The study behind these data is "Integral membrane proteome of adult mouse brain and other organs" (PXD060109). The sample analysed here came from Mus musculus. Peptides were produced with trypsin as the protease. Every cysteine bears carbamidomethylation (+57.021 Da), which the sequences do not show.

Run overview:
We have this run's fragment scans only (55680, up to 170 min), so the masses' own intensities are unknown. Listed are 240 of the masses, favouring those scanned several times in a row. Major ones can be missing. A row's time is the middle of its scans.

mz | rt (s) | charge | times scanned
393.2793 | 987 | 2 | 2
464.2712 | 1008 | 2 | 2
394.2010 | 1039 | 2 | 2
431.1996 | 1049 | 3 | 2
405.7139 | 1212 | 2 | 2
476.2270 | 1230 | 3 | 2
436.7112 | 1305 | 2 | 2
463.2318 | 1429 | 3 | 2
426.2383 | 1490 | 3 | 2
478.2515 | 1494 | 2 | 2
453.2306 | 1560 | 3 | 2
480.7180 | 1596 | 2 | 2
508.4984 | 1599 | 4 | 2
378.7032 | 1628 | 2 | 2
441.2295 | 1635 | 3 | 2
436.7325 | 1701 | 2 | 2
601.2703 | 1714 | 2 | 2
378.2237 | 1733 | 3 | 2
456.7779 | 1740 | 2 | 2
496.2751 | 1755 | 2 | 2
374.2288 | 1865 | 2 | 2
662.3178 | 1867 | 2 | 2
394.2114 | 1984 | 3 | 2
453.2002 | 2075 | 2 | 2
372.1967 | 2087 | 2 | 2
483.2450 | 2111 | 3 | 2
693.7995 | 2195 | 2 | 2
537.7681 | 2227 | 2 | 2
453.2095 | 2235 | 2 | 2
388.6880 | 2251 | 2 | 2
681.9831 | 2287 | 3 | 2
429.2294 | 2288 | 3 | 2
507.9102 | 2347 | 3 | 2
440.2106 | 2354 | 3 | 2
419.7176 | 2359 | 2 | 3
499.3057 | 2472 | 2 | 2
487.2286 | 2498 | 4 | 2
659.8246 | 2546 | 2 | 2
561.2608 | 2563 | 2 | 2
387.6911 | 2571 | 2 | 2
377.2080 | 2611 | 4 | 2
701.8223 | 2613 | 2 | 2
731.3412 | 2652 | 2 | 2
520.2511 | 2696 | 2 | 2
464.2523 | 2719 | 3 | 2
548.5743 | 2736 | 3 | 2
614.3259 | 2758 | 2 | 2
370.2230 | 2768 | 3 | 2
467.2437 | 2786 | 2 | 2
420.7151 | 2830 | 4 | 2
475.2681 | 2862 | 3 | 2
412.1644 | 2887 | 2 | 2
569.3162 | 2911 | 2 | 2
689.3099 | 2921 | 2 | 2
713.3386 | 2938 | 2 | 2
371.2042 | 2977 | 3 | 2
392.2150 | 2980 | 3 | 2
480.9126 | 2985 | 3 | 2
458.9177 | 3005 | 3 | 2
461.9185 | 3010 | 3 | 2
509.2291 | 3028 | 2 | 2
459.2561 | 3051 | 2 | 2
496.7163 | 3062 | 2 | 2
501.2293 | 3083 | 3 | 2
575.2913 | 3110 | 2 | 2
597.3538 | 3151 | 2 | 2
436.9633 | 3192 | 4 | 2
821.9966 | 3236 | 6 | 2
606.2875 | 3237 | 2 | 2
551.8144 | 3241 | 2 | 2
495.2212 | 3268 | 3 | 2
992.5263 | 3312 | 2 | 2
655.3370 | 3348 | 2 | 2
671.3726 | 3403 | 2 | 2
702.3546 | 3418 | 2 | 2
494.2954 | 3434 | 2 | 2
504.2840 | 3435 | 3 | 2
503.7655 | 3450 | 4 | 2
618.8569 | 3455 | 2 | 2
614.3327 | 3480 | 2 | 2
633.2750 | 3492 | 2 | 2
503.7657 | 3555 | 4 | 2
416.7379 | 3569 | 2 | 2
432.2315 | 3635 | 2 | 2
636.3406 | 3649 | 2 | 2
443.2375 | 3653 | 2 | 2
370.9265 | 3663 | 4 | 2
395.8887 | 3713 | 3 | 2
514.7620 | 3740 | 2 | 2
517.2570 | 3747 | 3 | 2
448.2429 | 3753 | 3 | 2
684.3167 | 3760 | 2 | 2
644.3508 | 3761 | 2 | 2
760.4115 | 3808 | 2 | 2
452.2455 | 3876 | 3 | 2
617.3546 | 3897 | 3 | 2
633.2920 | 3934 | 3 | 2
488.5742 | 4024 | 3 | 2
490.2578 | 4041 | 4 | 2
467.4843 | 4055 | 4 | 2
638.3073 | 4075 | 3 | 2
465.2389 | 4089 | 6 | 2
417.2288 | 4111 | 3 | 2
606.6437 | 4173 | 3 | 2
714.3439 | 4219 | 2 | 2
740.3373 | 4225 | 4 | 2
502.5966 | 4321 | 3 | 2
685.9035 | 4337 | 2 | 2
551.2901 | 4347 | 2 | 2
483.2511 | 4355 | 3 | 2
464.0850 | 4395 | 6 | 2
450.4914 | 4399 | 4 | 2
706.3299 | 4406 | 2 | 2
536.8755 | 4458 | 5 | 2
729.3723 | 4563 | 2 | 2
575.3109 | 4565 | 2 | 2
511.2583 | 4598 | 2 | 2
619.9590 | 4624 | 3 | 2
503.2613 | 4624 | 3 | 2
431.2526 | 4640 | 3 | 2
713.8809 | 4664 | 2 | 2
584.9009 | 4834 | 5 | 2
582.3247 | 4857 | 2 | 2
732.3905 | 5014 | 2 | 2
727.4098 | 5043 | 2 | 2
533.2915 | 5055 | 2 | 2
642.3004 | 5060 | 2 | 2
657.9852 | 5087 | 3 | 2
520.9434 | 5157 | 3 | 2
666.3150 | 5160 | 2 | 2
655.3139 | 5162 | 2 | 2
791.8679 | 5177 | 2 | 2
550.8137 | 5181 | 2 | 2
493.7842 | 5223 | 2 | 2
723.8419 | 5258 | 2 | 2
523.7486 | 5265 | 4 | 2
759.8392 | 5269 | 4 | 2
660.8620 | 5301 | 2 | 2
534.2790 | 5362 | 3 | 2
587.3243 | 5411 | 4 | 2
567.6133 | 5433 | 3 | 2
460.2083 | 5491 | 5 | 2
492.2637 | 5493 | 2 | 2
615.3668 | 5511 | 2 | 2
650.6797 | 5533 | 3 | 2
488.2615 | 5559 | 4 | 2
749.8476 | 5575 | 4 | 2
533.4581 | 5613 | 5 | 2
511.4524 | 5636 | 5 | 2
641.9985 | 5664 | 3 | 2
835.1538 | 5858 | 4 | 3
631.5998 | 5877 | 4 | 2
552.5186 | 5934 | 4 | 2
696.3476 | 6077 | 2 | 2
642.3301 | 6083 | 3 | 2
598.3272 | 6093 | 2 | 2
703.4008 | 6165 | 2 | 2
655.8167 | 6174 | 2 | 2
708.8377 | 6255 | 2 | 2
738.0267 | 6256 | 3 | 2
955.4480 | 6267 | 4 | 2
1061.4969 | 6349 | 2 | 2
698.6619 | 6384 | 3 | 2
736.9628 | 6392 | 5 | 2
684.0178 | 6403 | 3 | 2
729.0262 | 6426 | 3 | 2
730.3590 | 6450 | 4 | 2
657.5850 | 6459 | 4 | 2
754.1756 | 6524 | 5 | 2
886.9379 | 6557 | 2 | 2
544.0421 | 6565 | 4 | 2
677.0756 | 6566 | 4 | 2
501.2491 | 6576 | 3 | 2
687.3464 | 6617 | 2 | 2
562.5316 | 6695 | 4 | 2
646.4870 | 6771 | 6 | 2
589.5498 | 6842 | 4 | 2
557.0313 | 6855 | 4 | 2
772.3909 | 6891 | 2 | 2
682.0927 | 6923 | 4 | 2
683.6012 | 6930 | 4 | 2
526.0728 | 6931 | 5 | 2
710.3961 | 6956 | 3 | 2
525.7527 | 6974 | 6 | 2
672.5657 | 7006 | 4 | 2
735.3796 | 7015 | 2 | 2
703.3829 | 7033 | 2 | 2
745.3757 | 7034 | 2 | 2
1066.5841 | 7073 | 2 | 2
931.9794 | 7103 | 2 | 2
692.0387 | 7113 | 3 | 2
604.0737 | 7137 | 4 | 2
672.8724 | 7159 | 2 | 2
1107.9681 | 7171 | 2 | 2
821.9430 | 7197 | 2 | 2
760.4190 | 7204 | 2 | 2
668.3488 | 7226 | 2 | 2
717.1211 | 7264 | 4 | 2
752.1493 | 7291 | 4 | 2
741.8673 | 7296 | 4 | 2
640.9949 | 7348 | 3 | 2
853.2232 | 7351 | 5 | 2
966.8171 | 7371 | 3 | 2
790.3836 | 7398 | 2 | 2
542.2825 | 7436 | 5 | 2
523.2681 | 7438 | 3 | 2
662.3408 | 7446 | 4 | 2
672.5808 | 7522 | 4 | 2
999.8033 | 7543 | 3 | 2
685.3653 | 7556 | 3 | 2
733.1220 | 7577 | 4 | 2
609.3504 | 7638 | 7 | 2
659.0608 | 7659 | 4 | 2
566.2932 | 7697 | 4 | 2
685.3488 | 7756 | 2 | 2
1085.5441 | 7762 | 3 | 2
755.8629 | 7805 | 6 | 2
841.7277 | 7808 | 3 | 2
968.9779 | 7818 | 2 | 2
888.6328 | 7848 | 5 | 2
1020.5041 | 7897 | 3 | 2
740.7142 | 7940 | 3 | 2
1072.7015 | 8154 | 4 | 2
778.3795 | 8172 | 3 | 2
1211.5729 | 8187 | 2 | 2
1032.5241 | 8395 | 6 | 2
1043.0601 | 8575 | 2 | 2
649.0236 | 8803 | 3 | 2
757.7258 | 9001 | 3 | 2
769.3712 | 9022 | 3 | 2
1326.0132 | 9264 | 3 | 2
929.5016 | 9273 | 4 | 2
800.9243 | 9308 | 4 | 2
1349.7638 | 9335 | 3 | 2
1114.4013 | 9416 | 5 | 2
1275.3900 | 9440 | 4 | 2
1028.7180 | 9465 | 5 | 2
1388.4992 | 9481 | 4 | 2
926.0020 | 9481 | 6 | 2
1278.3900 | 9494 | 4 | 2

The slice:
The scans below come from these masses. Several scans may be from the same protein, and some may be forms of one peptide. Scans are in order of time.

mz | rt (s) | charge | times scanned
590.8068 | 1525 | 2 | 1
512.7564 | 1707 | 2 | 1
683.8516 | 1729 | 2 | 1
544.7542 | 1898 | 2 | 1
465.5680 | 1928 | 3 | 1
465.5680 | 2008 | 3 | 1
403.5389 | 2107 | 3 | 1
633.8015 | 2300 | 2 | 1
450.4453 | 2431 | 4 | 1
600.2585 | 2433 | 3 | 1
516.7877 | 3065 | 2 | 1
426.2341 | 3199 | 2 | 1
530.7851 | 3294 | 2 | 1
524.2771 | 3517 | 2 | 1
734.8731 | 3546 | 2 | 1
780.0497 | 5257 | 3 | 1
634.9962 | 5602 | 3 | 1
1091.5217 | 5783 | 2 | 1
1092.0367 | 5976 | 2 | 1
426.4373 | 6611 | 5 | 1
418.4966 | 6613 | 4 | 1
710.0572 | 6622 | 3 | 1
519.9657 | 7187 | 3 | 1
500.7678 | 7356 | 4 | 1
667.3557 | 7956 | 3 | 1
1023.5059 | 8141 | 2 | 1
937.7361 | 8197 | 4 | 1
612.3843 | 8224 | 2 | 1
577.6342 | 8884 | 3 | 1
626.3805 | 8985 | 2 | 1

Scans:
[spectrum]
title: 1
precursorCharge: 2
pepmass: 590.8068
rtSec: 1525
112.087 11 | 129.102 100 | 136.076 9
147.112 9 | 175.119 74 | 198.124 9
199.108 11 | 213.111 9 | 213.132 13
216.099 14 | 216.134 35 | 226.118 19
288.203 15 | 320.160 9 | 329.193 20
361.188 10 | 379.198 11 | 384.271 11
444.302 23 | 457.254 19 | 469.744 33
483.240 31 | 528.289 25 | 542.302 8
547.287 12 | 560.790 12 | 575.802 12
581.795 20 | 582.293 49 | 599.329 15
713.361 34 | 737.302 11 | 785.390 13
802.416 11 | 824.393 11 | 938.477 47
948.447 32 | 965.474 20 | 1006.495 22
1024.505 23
Top hit: SKYNEDIRR (0.98)
Protein: Mitochondrial fission 1 protein (Fis1, Q9CQ92)
Interpreted peaks: y1 (175.12), precursor-17(2+) (582.29), b2 (216.13), y7-17 (948.45), y7(2+) (483.24), y3 (444.30), b8 (1006.50), precursor-18(2+) (581.80), y7 (965.47), y6-17 (785.39), y8(2+) (547.29), b2-17 (199.11), y6 (802.42), b3 (379.20), b6 (737.30), imm R-17 (112.09), b3-18 (361.19), imm Y (136.08), b2-18 (198.12), y4-17 (542.30)
Looks chimeric with: NEPQNAAGAPGR [z=2] - y3 (329.19), y5 (457.25), y6 (528.29), y10 (938.48)

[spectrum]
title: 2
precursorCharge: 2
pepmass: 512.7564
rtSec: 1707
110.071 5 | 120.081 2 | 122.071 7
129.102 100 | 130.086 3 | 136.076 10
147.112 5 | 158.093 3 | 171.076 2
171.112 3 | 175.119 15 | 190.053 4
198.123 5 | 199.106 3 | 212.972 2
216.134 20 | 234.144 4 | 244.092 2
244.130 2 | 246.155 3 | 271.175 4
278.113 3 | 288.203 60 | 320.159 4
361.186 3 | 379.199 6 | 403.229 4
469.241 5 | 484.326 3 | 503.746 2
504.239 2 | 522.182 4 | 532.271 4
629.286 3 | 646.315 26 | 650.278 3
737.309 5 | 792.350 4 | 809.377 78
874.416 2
Against scan 1, this peptide measures about 156.10 Da lighter. Shared peaks include that scan's b2, b3, b6 and y1. Shifted by that mass, divided by the ion's charge: scan 1's y3 to 288.20 (y2 here), y6 to 646.32 (y5 here), y7 to 809.38 (y6 here), y8(2+) to 469.24 (y7(2+) here).
Top hit: SKYNEDIR (0.99)
Protein: Mitochondrial fission 1 protein (Fis1, Q9CQ92)
Interpreted peaks: y6 (809.38), y2 (288.20), y5 (646.32), b2 (216.13), y1 (175.12), imm Y (136.08), b3 (379.20), y7(2+) (469.24), b6 (737.31), b2-18 (198.12), y3 (403.23), y4 (532.27), y6-17 (792.35), int YNED (522.18), y2-17 (271.18), b2-17 (199.11), int YN (278.11), y5-17 (629.29), y1-17 (158.09), b3-18 (361.19), precursor-17(2+) (504.24), int NE (244.09), precursor-18(2+) (503.75)

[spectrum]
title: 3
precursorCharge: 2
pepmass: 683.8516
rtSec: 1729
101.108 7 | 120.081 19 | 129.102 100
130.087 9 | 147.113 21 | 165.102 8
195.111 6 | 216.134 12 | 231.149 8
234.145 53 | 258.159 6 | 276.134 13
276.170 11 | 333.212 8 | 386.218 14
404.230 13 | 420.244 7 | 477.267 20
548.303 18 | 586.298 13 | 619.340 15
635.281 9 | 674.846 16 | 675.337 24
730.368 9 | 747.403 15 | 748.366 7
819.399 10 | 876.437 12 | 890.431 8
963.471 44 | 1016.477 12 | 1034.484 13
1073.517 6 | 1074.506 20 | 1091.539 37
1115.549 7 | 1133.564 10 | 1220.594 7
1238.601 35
Top hit: KFQSEQAAGSVSK (0.99)
Protein: Mitochondrial fission 1 protein (Fis1, Q9CQ92)
Interpreted peaks: y1-18 (129.10), y2 (234.15), y10 (963.47), y11 (1091.54), y12 (1238.60), precursor-17(2+) (675.34), y1 (147.11), y11-17 (1074.51), y5 (477.27), imm F (120.08), y6 (548.30), precursor-18(2+) (674.85), y8 (747.40), y7 (619.34), b3-18 (386.22), int FQ (276.13), b3 (404.23), b10 (1034.48), y9 (876.44), y2-18 (216.13), b10-18 (1016.48), b2 (276.17), b11 (1133.56), b7 (819.40), y1-17 (130.09), y8-17 (730.37), b8 (890.43), y3 (333.21), b12 (1220.59), b11-18 (1115.55), a1 (101.11), y4 (420.24), b6 (748.37), y11-18 (1073.52), b2-18 (258.16)

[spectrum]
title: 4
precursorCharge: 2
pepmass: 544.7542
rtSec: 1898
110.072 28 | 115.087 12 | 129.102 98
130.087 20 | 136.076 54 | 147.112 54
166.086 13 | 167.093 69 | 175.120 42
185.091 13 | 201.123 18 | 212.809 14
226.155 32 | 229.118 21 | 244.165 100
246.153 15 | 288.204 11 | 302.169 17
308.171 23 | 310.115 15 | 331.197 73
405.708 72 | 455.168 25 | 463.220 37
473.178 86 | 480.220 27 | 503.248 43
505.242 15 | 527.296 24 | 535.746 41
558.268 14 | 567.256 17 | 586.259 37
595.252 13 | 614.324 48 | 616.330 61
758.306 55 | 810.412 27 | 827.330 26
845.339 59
Top hit: SHSFSDPSPK (0.25) / SHSFSPDSPK (0.10)
Protein: Mitogen-activated protein kinase kinase kinase kinase 4 (Map4k4, P97820), if the peptide is right
Interpreted peaks (first sequence): y2 (244.17), y1-18 (129.10), y3 (331.20), b8 (845.34), b7 (758.31), y1 (147.11), precursor-18(2+) (535.75), y2-18 (226.16), imm H (110.07), b8-18 (827.33), y1-17 (130.09)

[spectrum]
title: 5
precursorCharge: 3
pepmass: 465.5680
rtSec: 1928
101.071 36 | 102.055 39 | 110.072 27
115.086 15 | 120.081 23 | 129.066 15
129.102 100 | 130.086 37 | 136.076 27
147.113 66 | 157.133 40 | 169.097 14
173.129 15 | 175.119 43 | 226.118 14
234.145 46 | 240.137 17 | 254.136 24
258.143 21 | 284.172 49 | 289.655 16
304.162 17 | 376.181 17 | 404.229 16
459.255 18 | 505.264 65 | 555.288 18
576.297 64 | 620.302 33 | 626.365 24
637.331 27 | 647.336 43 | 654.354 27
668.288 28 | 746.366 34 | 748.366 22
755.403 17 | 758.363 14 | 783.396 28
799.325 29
Compared with scan 3, the neutral mass is about 27.99 Da heavier. Recurring here: that scan's b3, b6, y1 and y2. Shifted by that mass: scan 3's y5 to 505.26, y6 to 576.30, y7 to 647.34.
Top hit: KFQSEQAAGS(fo)VSK (0.85)
Protein: Mitochondrial fission 1 protein (Fis1, Q9CQ92)
Interpreted peaks: y1-18 (129.10), y1 (147.11), y5 (505.26), y6 (576.30), y2 (234.15), y7 (647.34), imm E (102.06), y1-17 (130.09), imm Q (101.07), b5 (620.30), imm F (120.08), b6 (748.37), b3 (404.23), y8-17 (758.36)

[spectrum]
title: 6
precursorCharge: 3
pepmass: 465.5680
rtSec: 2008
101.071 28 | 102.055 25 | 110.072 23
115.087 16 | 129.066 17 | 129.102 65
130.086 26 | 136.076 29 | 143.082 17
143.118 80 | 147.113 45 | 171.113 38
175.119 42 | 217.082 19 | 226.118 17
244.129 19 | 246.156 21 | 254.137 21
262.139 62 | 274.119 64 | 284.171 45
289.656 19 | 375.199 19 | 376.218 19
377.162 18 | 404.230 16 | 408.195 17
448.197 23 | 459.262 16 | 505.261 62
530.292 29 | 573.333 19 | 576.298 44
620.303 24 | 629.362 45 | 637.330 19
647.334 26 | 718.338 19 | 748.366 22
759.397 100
Same precursor as scan 5. A modification may sit on another residue here, which would move the fragments between the two sites. The peaks in common include that scan's b3, b5, b6, y1, y5, y6 and y7.
Top hit: KFQSEQAAGSVS(fo)K (0.90)
Protein: Mitochondrial fission 1 protein (Fis1, Q9CQ92)
Interpreted peaks: y1-18 (129.10), y5 (505.26), y2 (262.14), y1 (147.11), y6 (576.30), imm Q (101.07), y7 (647.33), y1-17 (130.09), imm E (102.06), b5 (620.30), b6 (748.37), y2-18 (244.13), b3 (404.23)

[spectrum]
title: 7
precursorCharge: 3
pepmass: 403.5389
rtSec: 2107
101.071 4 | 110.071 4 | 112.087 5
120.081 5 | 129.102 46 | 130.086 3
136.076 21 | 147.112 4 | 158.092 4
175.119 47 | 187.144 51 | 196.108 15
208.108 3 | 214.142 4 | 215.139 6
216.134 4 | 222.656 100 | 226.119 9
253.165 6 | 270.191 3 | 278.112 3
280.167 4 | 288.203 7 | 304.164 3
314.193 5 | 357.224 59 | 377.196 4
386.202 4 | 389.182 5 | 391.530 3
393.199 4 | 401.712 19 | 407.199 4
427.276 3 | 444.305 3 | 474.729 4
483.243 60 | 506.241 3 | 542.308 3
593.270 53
Compared with scan 1, this peptide measures about 28.00 Da heavier. The peaks in common include that scan's y1, y3 and y7(2+).
Top hit: (fo)-SKYNEDIRR (0.75) / S(fo)KYNEDIRR (0.10)
Protein: Mitochondrial fission 1 protein (Fis1, Q9CQ92)
Interpreted peaks (first sequence): y3(2+) (222.66), y7(2+) (483.24), y1 (175.12), imm Y (136.08), y6(2+) (401.71), b2-18 (226.12), imm R-17 (112.09), b3-18 (389.18), y2-17 (314.19), y4(2+) (280.17), y6-17(2+) (393.20), a2 (216.13), y1-17 (158.09), y3-17(2+) (214.14), y7-17(2+) (474.73), int YN (278.11), y4-17 (542.31), int IR (270.19), y3-17 (427.28), y3 (444.31)

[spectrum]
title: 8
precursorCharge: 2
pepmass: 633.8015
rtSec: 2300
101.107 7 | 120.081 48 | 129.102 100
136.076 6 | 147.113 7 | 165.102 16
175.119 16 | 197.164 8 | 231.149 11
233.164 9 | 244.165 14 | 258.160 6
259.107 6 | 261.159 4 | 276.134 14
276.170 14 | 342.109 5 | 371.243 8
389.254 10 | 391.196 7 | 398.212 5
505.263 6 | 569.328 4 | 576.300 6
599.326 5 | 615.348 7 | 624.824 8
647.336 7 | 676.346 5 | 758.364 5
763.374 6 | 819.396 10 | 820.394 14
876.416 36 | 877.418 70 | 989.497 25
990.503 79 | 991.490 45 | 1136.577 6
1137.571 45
Top hit: FQSEQAAGS(fo)VSK (0.20) / FQSEQAAGSVS(fo)K (0.20)
Protein: Mitochondrial fission 1 protein (Fis1, Q9CQ92), if the peptide is right
Interpreted peaks (first sequence): y1-18 (129.10), imm F (120.08), b2 (276.13), y7 (647.34), y1 (147.11), imm K (101.11), b2-17 (259.11), y6 (576.30), y5 (505.26), y8-17 (758.36)

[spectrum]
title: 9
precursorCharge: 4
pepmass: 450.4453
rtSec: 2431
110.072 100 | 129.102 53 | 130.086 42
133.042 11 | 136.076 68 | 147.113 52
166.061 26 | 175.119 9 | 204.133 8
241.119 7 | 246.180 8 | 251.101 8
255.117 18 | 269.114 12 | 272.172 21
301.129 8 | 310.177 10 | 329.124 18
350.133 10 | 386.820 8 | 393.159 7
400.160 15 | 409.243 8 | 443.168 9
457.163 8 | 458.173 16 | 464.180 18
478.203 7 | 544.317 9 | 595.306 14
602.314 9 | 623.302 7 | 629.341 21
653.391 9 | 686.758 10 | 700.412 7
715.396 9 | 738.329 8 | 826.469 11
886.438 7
Top hit: (fo)-HYAHTDCPGHADYVK (0.85)
Protein: Elongation factor Tu, mitochondrial (Tufm, Q8BFR5)
Interpreted peaks: imm H (110.07), imm Y (136.08), y1-18 (129.10), y1 (147.11), y1-17 (130.09), b1 (166.06), b12(3+) (464.18), b2 (329.12), b3 (400.16), y5 (595.31), b4(2+) (269.11), imm C(cam) (133.04), int ADY (350.13), b12-18(2+) (686.76), b7(2+) (457.16), y2 (246.18), a2 (301.13), y3 (409.24), y8 (886.44), int PGHAD (478.20)

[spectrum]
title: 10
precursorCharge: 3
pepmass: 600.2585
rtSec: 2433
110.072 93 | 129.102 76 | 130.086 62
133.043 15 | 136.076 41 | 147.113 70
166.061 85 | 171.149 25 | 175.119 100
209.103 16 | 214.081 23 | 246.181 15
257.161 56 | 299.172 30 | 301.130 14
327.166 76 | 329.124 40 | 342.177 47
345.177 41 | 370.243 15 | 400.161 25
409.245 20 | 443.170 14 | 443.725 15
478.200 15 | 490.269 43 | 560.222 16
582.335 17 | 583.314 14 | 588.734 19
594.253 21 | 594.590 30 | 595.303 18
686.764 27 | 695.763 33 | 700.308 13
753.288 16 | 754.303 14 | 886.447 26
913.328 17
The same neutral mass as scan 9, in a different charge state and at about the same time. The peaks in common include that scan's b1, b2, b3, y1, y2, y3, y5 and y8.
Top hit: (fo)-HYAHTDCPGHADYVK (0.85)
Protein: Elongation factor Tu, mitochondrial (Tufm, Q8BFR5)
Interpreted peaks: imm H (110.07), b1 (166.06), y1-18 (129.10), y1 (147.11), y1-17 (130.09), imm Y (136.08), b2 (329.12), b12(2+) (695.76), precursor-17(3+) (594.59), b12-18(2+) (686.76), y8 (886.45), b3 (400.16), precursor-18(3+) (594.25), y3 (409.25), y5 (595.30), b7 (913.33), int AH (209.10), b6 (753.29), imm C(cam) (133.04), y2 (246.18), y8(2+) (443.73), a2 (301.13), y12(2+) (700.31)

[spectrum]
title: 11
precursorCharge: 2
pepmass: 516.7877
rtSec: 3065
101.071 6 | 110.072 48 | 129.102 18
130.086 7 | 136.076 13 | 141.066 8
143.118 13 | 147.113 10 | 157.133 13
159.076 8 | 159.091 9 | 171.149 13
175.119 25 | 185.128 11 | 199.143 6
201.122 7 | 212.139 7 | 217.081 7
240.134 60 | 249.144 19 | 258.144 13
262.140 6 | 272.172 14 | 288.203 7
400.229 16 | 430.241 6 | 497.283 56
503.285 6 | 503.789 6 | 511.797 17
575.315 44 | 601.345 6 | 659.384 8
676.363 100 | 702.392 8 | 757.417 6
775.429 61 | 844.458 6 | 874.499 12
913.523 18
Top hit: GTVVTGTLER (0.99)
Protein: Elongation factor Tu, mitochondrial (Tufm, Q8BFR5)
Interpreted peaks: y6 (676.36), y7 (775.43), b3-18 (240.13), y5 (575.32), y1 (175.12), int VV-28 (171.15), b3 (258.14), y8 (874.50), b2 (159.08), b2-18 (141.07), int TV (201.12), y7-18 (757.42), int VV (199.14)

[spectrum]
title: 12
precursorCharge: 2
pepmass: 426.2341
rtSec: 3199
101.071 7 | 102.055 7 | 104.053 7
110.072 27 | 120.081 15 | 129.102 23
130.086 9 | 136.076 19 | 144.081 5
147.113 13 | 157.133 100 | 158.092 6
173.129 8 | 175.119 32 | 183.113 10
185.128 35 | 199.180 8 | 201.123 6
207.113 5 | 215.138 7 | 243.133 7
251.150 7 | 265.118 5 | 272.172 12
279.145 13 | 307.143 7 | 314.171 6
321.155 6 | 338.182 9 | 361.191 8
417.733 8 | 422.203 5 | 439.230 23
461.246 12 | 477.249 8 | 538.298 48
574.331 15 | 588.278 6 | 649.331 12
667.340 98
Top hit: AIESLYR (0.30) / ALESLYR (0.30)
Protein: Protein furry homolog (Fry, E9Q8I9) (or a close relative), if the peptide is right
Interpreted peaks (first sequence): a2 (157.13), y5 (667.34), y4 (538.30), b2 (185.13), y1 (175.12), imm Y (136.08), y5-18 (649.33), int SL-18 (183.11), y2 (338.18), int SL-28 (173.13), int IE (243.13), int IE-28 (215.14), imm E (102.06), int SL (201.12), y2-17 (321.16), b3 (314.17), y1-17 (158.09)

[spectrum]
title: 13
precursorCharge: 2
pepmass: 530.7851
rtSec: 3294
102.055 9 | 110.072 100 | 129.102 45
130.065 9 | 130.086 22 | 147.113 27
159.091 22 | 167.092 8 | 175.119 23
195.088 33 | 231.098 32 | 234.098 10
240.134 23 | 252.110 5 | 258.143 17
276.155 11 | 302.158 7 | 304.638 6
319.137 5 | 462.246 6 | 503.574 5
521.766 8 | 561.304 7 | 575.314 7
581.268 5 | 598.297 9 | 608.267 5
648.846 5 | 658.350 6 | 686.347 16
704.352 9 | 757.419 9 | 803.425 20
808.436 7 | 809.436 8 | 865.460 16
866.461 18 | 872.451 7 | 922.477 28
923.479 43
Against scan 11, this peptide measures about 27.99 Da heavier. Shared peaks include that scan's b3, y1 and y5. Moved by the same mass: that scan's y6 to 704.35, y7 to 803.43.
Top hit: GTVVT(fo)GTLER (0.85)
Protein: Elongation factor Tu, mitochondrial (Tufm, Q8BFR5)
Interpreted peaks: y1 (175.12), b3-18 (240.13), y7 (803.43), b3 (258.14), y6-18 (686.35), y6 (704.35), imm E (102.06), b8 (757.42), y5 (575.31)

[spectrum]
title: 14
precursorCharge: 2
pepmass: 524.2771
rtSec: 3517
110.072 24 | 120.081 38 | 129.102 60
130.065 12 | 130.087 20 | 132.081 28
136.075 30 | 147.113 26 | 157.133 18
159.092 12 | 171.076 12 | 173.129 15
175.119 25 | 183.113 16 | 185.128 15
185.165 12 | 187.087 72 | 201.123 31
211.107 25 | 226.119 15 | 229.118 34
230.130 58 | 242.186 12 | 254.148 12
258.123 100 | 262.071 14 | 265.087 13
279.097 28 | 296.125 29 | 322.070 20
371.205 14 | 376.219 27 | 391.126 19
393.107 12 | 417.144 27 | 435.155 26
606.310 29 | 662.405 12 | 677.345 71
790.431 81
Top hit: AWLATETQK (0.99)
Protein: CMRF35-like molecule 9 (Cd300lg, Q1ERP8)
Interpreted peaks: b2 (258.12), y7 (790.43), y6 (677.35), y1-18 (129.10), a2 (230.13), y5 (606.31), y3 (376.22), y1 (147.11), y1-17 (130.09), b3 (371.21), imm W (159.09)

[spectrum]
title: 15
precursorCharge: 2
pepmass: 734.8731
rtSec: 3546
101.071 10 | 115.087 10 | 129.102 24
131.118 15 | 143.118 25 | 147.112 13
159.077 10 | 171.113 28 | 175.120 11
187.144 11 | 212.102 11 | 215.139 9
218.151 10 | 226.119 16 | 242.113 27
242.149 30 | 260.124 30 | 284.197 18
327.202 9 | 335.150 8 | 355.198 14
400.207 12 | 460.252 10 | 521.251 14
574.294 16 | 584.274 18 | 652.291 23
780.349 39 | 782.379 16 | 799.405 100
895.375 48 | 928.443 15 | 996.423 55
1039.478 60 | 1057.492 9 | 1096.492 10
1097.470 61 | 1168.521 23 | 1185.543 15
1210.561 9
Top hit: GLLQT(fo)EPQNNQAK (0.90)
Protein: Mitochondrial fission 1 protein (Fis1, Q9CQ92)
Interpreted peaks: y7 (799.41), y9-18 (1039.48), int LQ (242.15), b2 (171.11), a2 (143.12), y1-18 (129.10), y10-17 (1168.52), b3 (284.20), y10-18(2+) (584.27), y5 (574.29), int PQ (226.12), y7-17 (782.38), y10 (1185.54), y8 (928.44), y1 (147.11), y7(2+) (400.21), y2 (218.15), imm Q (101.07), y4 (460.25), y9 (1057.49)

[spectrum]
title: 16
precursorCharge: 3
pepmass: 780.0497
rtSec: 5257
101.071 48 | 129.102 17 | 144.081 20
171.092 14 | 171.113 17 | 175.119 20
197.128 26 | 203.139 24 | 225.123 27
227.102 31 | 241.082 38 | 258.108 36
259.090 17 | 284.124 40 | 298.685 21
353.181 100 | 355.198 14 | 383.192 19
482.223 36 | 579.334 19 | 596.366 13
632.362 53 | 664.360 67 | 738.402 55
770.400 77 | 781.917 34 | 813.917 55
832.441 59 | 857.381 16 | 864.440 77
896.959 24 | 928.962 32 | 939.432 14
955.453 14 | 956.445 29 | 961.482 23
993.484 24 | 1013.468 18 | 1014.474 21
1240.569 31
Top hit: (pyro)-QLQEETSPDGIM(ox)TEALPPARR (0.90)
Protein: NADH dehydrogenase [ubiquinone] 1 beta subcomplex subunit 9 (Ndufb9, Q9CQJ8)
Interpreted peaks: b3 (353.18), y16(2+) (864.44), y14(2+) (770.40), y12(2+) (664.36), y16-64(2+) (832.44), y14-64(2+) (738.40), y15(2+) (813.92), y12-64(2+) (632.36), imm Q (101.07), int EE-18 (241.08), b4 (482.22), int QE (258.11), y15-64(2+) (781.92), y17(2+) (928.96), b2 (225.12), a2 (197.13), y17-64(2+) (896.96), y18(2+) (993.48), y18-64(2+) (961.48), y5(2+) (298.69), y1 (175.12), y5-17 (579.33), int PDGI (383.19), int GI (171.11), int EE (259.09), y5 (596.37)

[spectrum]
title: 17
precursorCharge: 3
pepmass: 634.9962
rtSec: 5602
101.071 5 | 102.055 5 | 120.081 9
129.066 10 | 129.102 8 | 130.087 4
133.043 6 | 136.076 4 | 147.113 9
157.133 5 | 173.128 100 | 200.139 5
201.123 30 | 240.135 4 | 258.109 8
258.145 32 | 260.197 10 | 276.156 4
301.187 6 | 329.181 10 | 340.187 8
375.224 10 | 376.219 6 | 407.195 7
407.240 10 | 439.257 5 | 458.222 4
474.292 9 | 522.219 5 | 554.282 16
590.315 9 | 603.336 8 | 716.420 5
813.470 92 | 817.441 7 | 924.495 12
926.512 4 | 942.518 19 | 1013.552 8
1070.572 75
Top hit: AIYHTLNLCNIDVTQK (0.90)
Protein: V-type proton ATPase 116 kDa subunit a 1 (Atp6v0a1, Q9Z1G4)
Interpreted peaks: y2-17 (258.15), y1 (147.11), y5 (590.32), y1-18 (129.10), y7 (817.44), y3 (376.22), imm C(cam) (133.04), a2 (157.13), imm Q (101.07), imm Y (136.08), y1-17 (130.09), b8 (926.51)
Looks chimeric with: SLGAEPLEVDLK [z=2] - b2 (201.12), y2 (260.20), b4 (329.18), y3 (375.22), b5 (458.22), y4 (474.29), y5 (603.34), y6 (716.42), y7 (813.47), y8 (942.52), y9 (1013.55), y10 (1070.57)

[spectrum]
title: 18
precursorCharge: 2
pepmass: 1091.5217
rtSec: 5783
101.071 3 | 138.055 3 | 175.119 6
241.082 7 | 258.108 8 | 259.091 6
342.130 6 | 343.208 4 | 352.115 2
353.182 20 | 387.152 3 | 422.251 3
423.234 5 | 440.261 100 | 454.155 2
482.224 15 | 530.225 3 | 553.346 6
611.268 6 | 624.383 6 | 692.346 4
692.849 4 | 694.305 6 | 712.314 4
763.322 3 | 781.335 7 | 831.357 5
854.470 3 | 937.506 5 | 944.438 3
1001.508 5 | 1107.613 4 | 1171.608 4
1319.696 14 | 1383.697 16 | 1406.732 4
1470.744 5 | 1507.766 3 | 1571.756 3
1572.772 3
Relative to scan 16, the neutral mass is about 156.10 Da lighter. Shared peaks include that scan's b3, b4 and y1. Moved by the same mass, divided by the ion's charge: that scan's y5 to 440.26 (y4 here), y14(2+) to 692.35 (y13(2+) here).
Top hit: (pyro)-QLQEETSPDGIM(ox)TEALPPAR (0.99)
Protein: NADH dehydrogenase [ubiquinone] 1 beta subcomplex subunit 9 (Ndufb9, Q9CQJ8)
Interpreted peaks: y4 (440.26), b3 (353.18), y13 (1383.70), b4 (482.22), y13-64 (1319.70), int QE (258.11), b7-18 (781.34), int EE-18 (241.08), y1 (175.12), b6-18 (694.31), y5 (553.35), int EE (259.09), y6 (624.38), b5 (611.27), y9-64 (937.51), y9 (1001.51), y4-17 (423.23), y11-64 (1107.61), y3 (343.21), y13(2+)+i (692.85), y11 (1171.61), y13(2+) (692.35), b6 (712.31), y14-64 (1406.73), imm Q (101.07), int QEE (387.15), y15-64 (1507.77), y4-18 (422.25), y8 (854.47), int PDGIM(ox) (530.23)

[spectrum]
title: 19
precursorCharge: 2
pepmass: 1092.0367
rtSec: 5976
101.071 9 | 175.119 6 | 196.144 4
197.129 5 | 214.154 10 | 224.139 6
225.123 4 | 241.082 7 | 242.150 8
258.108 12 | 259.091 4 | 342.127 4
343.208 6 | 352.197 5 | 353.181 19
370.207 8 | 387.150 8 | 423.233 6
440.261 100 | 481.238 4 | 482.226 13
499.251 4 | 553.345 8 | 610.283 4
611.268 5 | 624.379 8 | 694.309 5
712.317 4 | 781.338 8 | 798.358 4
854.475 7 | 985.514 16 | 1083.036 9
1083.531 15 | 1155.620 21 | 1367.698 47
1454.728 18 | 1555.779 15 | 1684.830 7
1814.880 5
Relative to scan 18, this peptide measures about 1.03 Da heavier. Recurring here: scan 18's y1, y3, y4, y5, y6 and y8.
Top hit: QLQEETSPDGIMTEALPPAR (0.99)
Protein: NADH dehydrogenase [ubiquinone] 1 beta subcomplex subunit 9 (Ndufb9, Q9CQJ8)
Interpreted peaks: y4 (440.26), y13 (1367.70), y11 (1155.62), b3-17 (353.18), y14 (1454.73), y9 (985.51), y15 (1555.78), precursor-17(2+) (1083.53), b4-17 (482.23), int QE (258.11), a2 (214.15), a1 (101.07), precursor-18(2+) (1083.04), b3 (370.21), b2 (242.15), y6 (624.38), y5 (553.35), int QEE (387.15), int EE-18 (241.08), y8 (854.48), y16 (1684.83), y3 (343.21), y4-17 (423.23), y1 (175.12), b2-18 (224.14), b5-17 (611.27), b3-18 (352.20), b2-17 (225.12), b4 (499.25), b5-18 (610.28), b4-18 (481.24), b7-18 (798.36), int EE (259.09), b6-17 (712.32)

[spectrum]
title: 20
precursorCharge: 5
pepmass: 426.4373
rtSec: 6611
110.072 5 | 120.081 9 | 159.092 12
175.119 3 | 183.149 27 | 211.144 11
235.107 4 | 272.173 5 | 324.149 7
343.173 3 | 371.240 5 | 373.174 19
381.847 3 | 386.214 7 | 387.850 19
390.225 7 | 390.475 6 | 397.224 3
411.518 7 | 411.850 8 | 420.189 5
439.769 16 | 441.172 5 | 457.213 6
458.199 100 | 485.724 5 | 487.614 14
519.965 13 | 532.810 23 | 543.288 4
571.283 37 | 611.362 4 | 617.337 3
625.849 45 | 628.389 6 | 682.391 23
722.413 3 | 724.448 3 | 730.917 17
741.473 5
Top hit: REGDLPPLWWHIVTRPR (0.99)
Protein: NADH dehydrogenase [ubiquinone] 1 beta subcomplex subunit 9 (Ndufb9, Q9CQJ8)
Interpreted peaks: b4 (458.20), y9(2+) (625.85), b5 (571.28), int LP-28 (183.15), y8(2+) (532.81), y10(2+) (682.39), y11(2+) (730.92), y7(2+) (439.77), y11(3+) (487.61), y12(3+) (519.97), imm W (159.09), int LP (211.14), y5 (628.39), y2 (272.17), y6(2+) (371.24), imm H (110.07), y6 (741.47), b4-17 (441.17), y5-17 (611.36), a5 (543.29), y9-17(2+) (617.34), y6-17 (724.45), b3 (343.17), y1 (175.12), int PLW (397.22)

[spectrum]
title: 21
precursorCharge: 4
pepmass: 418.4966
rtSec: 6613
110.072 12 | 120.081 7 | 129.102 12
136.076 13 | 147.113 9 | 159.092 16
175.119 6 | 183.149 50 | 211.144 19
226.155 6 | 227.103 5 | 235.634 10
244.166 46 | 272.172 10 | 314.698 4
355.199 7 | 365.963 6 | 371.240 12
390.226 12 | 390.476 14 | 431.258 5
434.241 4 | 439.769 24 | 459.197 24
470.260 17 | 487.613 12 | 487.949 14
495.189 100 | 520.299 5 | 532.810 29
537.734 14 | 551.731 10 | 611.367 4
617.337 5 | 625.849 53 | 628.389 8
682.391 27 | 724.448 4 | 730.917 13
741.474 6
Compared with scan 20, the neutral mass is about 457.19 Da lighter. Shared peaks include scan 20's y6, y6(2+), y7(2+), y8(2+), y9(2+), y10(2+), y11(2+) and y11(3+).
Top hit: LPPLWWHIVTRPR (0.99)
Protein: NADH dehydrogenase [ubiquinone] 1 beta subcomplex subunit 9 (Ndufb9, Q9CQJ8)
Interpreted peaks: y9(2+) (625.85), a2 (183.15), y8(2+) (532.81), y10(2+) (682.39), y7(2+) (439.77), b2 (211.14), imm W (159.09), y11(3+)+i (487.95), y12(4+)+i (390.48), y11(2+) (730.92), y11(3+) (487.61), imm H (110.07), y6(2+) (371.24), y12(4+) (390.23), y2 (272.17), y5 (628.39), y6 (741.47), y11(4+) (365.96), y1 (175.12), y9-17(2+) (617.34), y7-17(2+) (431.26), y6-17 (724.45), y5-17 (611.37), y5(2+) (314.70)

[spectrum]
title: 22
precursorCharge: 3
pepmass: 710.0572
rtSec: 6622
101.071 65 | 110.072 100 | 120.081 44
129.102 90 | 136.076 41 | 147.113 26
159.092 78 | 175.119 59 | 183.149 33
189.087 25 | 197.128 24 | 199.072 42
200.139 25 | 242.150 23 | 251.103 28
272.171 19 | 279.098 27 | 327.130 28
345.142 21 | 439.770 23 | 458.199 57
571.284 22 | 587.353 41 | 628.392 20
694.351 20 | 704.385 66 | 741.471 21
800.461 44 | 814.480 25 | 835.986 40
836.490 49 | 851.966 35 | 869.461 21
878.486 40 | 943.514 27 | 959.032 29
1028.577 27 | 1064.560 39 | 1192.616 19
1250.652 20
The same neutral mass as scan 20, in a different charge state and at about the same time. Shared peaks include scan 20's b4, b5, y1, y2, y5, y6 and y7(2+).
Top hit: REGDLPPLWWHIVTRPR (0.99)
Protein: NADH dehydrogenase [ubiquinone] 1 beta subcomplex subunit 9 (Ndufb9, Q9CQJ8)
Interpreted peaks: imm H (110.07), imm W (159.09), precursor-17(3+) (704.39), y1 (175.12), b4 (458.20), y13(2+)+i (836.49), b8 (878.49), y13(2+) (835.99), b9 (1064.56), y7(2+) (439.77), b5 (571.28), y6 (741.47), y5 (628.39), b10 (1250.65), b11(2+) (694.35), y2 (272.17)

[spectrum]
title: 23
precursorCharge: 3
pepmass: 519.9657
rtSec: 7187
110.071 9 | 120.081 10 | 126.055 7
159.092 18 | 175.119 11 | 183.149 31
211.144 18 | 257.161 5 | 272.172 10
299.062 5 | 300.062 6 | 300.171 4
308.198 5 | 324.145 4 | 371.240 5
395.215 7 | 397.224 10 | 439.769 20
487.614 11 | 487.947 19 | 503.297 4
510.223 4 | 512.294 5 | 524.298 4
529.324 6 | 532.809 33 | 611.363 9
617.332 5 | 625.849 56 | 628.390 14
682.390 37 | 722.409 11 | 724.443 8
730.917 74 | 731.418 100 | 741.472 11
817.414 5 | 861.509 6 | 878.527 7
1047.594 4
Compared with scan 21, the neutral mass is about 113.08 Da lighter. The peaks in common include scan 21's y6, y6(2+), y7(2+), y8(2+), y9(2+), y10(2+), y11(2+) and y11(3+).
Top hit: PPLWWHIVTRPR (0.99)
Protein: NADH dehydrogenase [ubiquinone] 1 beta subcomplex subunit 9 (Ndufb9, Q9CQJ8)
Interpreted peaks: y11(2+)+i (731.42), y11(2+) (730.92), y9(2+) (625.85), y10(2+) (682.39), y8(2+) (532.81), int PL-28 (183.15), y7(2+) (439.77), y11(3+)+i (487.95), imm W (159.09), int PL (211.14), y5 (628.39), y11(3+) (487.61), y6 (741.47), y1 (175.12), y11-17(2+) (722.41), y2 (272.17), int PLW (397.22), y5-17 (611.36), imm H (110.07), y6-17 (724.44), y7 (878.53), y7-17 (861.51), y4 (529.32), y9-17(2+) (617.33), y4-17 (512.29), b6 (817.41), b3 (308.20), y6(2+) (371.24), int WH (324.15), int WWH (510.22), int LW (300.17), y8-17(2+) (524.30)

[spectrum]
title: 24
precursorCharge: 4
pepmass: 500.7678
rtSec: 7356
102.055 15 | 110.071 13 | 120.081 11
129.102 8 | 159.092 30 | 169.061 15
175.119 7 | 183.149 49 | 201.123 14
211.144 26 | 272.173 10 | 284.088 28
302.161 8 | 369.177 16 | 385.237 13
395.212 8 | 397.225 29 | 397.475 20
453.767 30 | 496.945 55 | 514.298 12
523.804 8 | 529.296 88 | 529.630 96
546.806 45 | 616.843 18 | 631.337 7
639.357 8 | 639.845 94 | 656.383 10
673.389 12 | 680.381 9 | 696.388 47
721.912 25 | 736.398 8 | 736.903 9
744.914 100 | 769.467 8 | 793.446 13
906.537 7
Top hit: EGDLPPLWWHIVT(fo)RPR (0.85)
Protein: NADH dehydrogenase [ubiquinone] 1 beta subcomplex subunit 9 (Ndufb9, Q9CQJ8)
Interpreted peaks: y11(2+) (744.91), y12(3+)+i (529.63), y9(2+) (639.85), y12(3+) (529.30), y11(3+) (496.95), int LP-28 (183.15), y10(2+) (696.39), y8(2+) (546.81), imm W (159.09), y7(2+) (453.77), int PLW (397.23), b3-18 (284.09), int LP (211.14), a1 (102.06), b2-18 (169.06), y12(2+) (793.45), y6(2+) (385.24), imm H (110.07), y2 (272.17), y5 (656.38), y11-17(2+)+i (736.90), y6 (769.47), y11-17(2+) (736.40), y5-17 (639.36), y1 (175.12), y9-17(2+) (631.34)

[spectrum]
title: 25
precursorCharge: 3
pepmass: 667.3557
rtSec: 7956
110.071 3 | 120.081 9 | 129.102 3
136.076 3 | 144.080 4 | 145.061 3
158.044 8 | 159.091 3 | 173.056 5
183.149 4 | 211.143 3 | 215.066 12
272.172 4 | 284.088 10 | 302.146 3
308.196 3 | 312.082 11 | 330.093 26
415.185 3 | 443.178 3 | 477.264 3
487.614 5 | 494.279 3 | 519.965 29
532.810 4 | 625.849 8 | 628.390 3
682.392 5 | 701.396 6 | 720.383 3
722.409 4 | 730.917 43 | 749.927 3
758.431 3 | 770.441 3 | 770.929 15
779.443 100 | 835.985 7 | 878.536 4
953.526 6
Compared with scan 22, this peptide measures about 128.10 Da lighter. Shared peaks include scan 22's y2, y5 and y13(2+). Shifted by that mass: scan 22's b4 to 330.09 (b3 here), b5 to 443.18 (b4 here).
Top hit: (fo)-EGDLPPLWWHIVTRPR (0.90)
Protein: NADH dehydrogenase [ubiquinone] 1 beta subcomplex subunit 9 (Ndufb9, Q9CQJ8)
Interpreted peaks: y12(2+) (779.44), y11(2+) (730.92), b3 (330.09), y12-17(2+) (770.93), b2 (215.07), b3-18 (312.08), y9(2+) (625.85), b1 (158.04), y13(2+) (835.99), y10(2+) (682.39), int GD (173.06), int LP-28 (183.15), y11-17(2+) (722.41), y8(2+) (532.81), y7 (878.54), y2 (272.17), int LPP (308.20), y12-18(2+) (770.44), int PPLW (494.28), a4 (415.19), imm H (110.07), int GD-28 (145.06), b4 (443.18), y5 (628.39), imm W (159.09), int LP (211.14)

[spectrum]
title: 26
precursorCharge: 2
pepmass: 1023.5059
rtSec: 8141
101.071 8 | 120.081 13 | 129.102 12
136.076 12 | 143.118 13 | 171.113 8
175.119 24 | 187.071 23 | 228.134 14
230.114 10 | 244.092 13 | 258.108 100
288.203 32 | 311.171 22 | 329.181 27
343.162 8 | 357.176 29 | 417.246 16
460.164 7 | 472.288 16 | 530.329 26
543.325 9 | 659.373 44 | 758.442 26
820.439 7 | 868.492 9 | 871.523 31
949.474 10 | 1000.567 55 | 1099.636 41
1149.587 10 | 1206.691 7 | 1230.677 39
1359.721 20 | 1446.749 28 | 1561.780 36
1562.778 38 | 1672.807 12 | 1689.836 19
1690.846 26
Top hit: ADAVQDSEMVELVELEIR (0.99)
Protein: Elongation factor Tu, mitochondrial (Tufm, Q8BFR5)
Interpreted peaks: b3 (258.11), y8 (1000.57), y5 (659.37), y9 (1099.64), y10 (1230.68), y13+i (1562.78), y13 (1561.78), y2 (288.20), y7 (871.52), b4 (357.18), y12 (1446.75), a4 (329.18), y6 (758.44), y4 (530.33), y14+i (1690.85), y1 (175.12), b2 (187.07), y11 (1359.72), y14 (1689.84), y3 (417.25), int VQ (228.13), int AV-28 (143.12), int QD (244.09), y14-17 (1672.81), a3 (230.11), int AV (171.11), imm Q (101.07), int VQD (343.16), int QDSE (460.16)

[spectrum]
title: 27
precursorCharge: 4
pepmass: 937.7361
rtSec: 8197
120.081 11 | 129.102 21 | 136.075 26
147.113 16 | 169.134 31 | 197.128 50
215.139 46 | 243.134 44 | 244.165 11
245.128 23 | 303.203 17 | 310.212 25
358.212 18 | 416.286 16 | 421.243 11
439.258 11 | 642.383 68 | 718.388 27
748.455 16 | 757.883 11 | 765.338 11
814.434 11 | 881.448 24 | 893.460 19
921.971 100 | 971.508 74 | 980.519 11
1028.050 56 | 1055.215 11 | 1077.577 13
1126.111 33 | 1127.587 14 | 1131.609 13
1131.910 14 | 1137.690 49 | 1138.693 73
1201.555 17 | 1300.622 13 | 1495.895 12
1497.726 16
Top hit: ELLTEFGYKGEETPVIVGSALCALEQRDPELGVK (0.90)
Protein: Elongation factor Tu, mitochondrial (Tufm, Q8BFR5)
Interpreted peaks: y17(2+) (921.97), y18(2+) (971.51), y6 (642.38), y19(2+) (1028.05), int PV (197.13), a2 (215.14), b2 (243.13), y21(2+) (1126.11), int PV-28 (169.13), imm Y (136.08), int PVI (310.21), y1-18 (129.10), y16(2+) (893.46), y3 (303.20), y1 (147.11), y4 (416.29), y20(2+) (1077.58), y14(2+) (814.43), y13(2+) (757.88), imm F (120.08), b4-18 (439.26)

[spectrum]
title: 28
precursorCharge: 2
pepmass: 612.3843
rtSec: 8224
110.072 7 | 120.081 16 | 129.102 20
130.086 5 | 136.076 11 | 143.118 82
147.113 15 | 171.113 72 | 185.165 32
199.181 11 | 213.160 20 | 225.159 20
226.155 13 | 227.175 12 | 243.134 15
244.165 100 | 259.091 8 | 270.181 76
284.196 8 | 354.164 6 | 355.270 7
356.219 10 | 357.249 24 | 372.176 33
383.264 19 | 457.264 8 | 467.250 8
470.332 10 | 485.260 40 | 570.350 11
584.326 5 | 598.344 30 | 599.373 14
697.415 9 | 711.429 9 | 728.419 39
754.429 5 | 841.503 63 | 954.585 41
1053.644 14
Top hit: GIVLLEELLPK (0.99)
Protein: Mitochondrial fission 1 protein (Fis1, Q9CQ92)
Interpreted peaks: y2 (244.17), a2 (143.12), b3 (270.18), b2 (171.11), y7 (841.50), y8 (954.59), int LLEE (485.26), y6 (728.42), int LEE (372.18), int IV-28 (185.17), y3 (357.25), int IV (213.16), y1-18 (129.10), b4 (383.26), int LE (243.13), y1 (147.11), y9 (1053.64), y5 (599.37), y2-18 (226.16), int LL (227.18), int LL-28 (199.18), int LLE (356.22), y4 (470.33), int EE (259.09), a4 (355.27), int LEE-18 (354.16), y1-17 (130.09), b7 (754.43)

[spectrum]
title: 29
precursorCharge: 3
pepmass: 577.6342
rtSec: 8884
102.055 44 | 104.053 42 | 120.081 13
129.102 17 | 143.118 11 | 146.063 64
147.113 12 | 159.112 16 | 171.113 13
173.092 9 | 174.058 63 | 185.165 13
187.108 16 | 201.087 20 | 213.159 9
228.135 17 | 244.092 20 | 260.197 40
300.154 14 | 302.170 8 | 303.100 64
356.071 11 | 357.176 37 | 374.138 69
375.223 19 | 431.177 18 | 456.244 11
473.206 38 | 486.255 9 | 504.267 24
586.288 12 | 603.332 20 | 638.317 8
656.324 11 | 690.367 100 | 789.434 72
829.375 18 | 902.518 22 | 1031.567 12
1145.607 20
Top hit: (ac)-MEAVLNELVSVEDLK (0.99)
Protein: Mitochondrial fission 1 protein (Fis1, Q9CQ92)
Interpreted peaks: y6 (690.37), y7 (789.43), b3 (374.14), a1 (146.06), b2 (303.10), b1 (174.06), imm E (102.06), imm M (104.05), y2 (260.20), b4 (473.21), int LNE (357.18), y4 (504.27), y8 (902.52), int EA (201.09), int NE (244.09), y10 (1145.61), y5 (603.33), y3 (375.22), int SVED (431.18), b7 (829.38), y1-18 (129.10), int LN (228.14), int VS-28 (159.11), int VS (187.11), int EAV (300.15), int AV (171.11), int VL-28 (185.17), y1 (147.11), y9 (1031.57), b5 (586.29), int AV-28 (143.12), int VLNE (456.24), int VL (213.16), int EA-28 (173.09), y4-18 (486.26), y5(2+) (302.17)

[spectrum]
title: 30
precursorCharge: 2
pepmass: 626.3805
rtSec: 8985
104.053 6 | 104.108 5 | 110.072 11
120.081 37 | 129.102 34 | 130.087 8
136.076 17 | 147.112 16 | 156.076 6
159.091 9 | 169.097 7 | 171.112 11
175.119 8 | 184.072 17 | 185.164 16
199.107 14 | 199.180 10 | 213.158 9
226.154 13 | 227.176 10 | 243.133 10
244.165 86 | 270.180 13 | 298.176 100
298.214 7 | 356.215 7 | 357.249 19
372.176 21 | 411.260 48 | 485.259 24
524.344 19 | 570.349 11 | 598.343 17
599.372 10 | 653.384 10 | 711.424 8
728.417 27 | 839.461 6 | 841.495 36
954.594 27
Relative to scan 28, this peptide measures about 27.99 Da heavier. Shared peaks include scan 28's y1, y2, y3, y5, y6, y7 and y8. Shifted by that mass: scan 28's b2 to 199.11, b3 to 298.18, b4 to 411.26.
Top hit: (fo)-GIVLLEELLPK (0.90)
Protein: Mitochondrial fission 1 protein (Fis1, Q9CQ92)
Interpreted peaks: b3 (298.18), y2 (244.17), b4 (411.26), y7 (841.50), y1-18 (129.10), y6 (728.42), y8 (954.59), int LLEE (485.26), int LEE (372.18), b5 (524.34), y3 (357.25), y1 (147.11), int IV-28 (185.16), b2 (199.11), y2-18 (226.15), a3 (270.18), a2 (171.11), int LE (243.13), int LL (227.18), b6 (653.38), int LL-28 (199.18), y5 (599.37), int IV (213.16), y1-17 (130.09), int LLE (356.22)

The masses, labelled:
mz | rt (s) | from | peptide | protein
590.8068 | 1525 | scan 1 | SKYNEDIRR | Fis1
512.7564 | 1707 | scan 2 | SKYNEDIR | Fis1
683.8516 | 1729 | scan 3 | KFQSEQAAGSVSK | Fis1
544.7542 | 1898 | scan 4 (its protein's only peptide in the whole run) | SHSFSDPSPK (only a guess) | Map4k4, if the peptide is right (rests on one peptide)
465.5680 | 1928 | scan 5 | KFQSEQAAGS(fo)VSK | Fis1
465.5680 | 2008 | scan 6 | KFQSEQAAGSVS(fo)K | Fis1
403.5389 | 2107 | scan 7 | (fo)-SKYNEDIRR (site uncertain) | Fis1
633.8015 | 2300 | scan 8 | FQSEQAAGS(fo)VSK (only a guess) | Fis1, if the peptide is right
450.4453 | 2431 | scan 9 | (fo)-HYAHTDCPGHADYVK | Tufm
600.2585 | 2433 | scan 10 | (fo)-HYAHTDCPGHADYVK | Tufm
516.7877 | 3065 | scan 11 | GTVVTGTLER | Tufm
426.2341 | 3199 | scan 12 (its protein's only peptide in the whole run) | AIESLYR (only a guess) | Fry (or a close relative), if the peptide is right (rests on one peptide)
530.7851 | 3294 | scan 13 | GTVVT(fo)GTLER | Tufm
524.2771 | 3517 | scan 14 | AWLATETQK | Cd300lg
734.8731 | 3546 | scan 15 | GLLQT(fo)EPQNNQAK | Fis1
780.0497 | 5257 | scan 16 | (pyro)-QLQEETSPDGIM(ox)TEALPPARR | Ndufb9
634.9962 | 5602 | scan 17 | AIYHTLNLCNIDVTQK | Atp6v0a1
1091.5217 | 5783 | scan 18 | (pyro)-QLQEETSPDGIM(ox)TEALPPAR | Ndufb9
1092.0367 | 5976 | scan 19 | QLQEETSPDGIMTEALPPAR | Ndufb9
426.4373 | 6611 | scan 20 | REGDLPPLWWHIVTRPR | Ndufb9
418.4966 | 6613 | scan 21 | LPPLWWHIVTRPR | Ndufb9
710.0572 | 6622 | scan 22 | REGDLPPLWWHIVTRPR | Ndufb9
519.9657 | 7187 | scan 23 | PPLWWHIVTRPR | Ndufb9
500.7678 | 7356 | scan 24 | EGDLPPLWWHIVT(fo)RPR | Ndufb9
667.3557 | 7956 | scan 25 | (fo)-EGDLPPLWWHIVTRPR | Ndufb9
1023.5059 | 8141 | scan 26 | ADAVQDSEMVELVELEIR | Tufm
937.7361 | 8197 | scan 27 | ELLTEFGYKGEETPVIVGSALCALEQRDPELGVK | Tufm
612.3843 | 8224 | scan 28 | GIVLLEELLPK | Fis1
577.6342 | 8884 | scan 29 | (ac)-MEAVLNELVSVEDLK | Fis1
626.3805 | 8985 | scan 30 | (fo)-GIVLLEELLPK | Fis1

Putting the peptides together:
- Scans 1, 2, 3, 5, 6, 7, 15, 28, 29 and 30: 6 peptides of Mitochondrial fission 1 protein (Fis1, Q9CQ92). These scans cover residues 1-15, 20-32, 45-64 and 96-108 of its 152 residues. Scan 8 may belong here too.
- Scans 9, 10, 11, 13, 26 and 27: 4 peptides of Elongation factor Tu, mitochondrial (Tufm, Q8BFR5). These scans cover residues 121-135, 183-234 and 272-281 of its 452 residues.
- Scans 16, 18, 19, 20, 21, 22, 23, 24 and 25: 6 peptides of NADH dehydrogenase [ubiquinone] 1 beta subcomplex subunit 9 (Ndufb9, Q9CQJ8). These scans cover residues 139-175 of its 179 residues.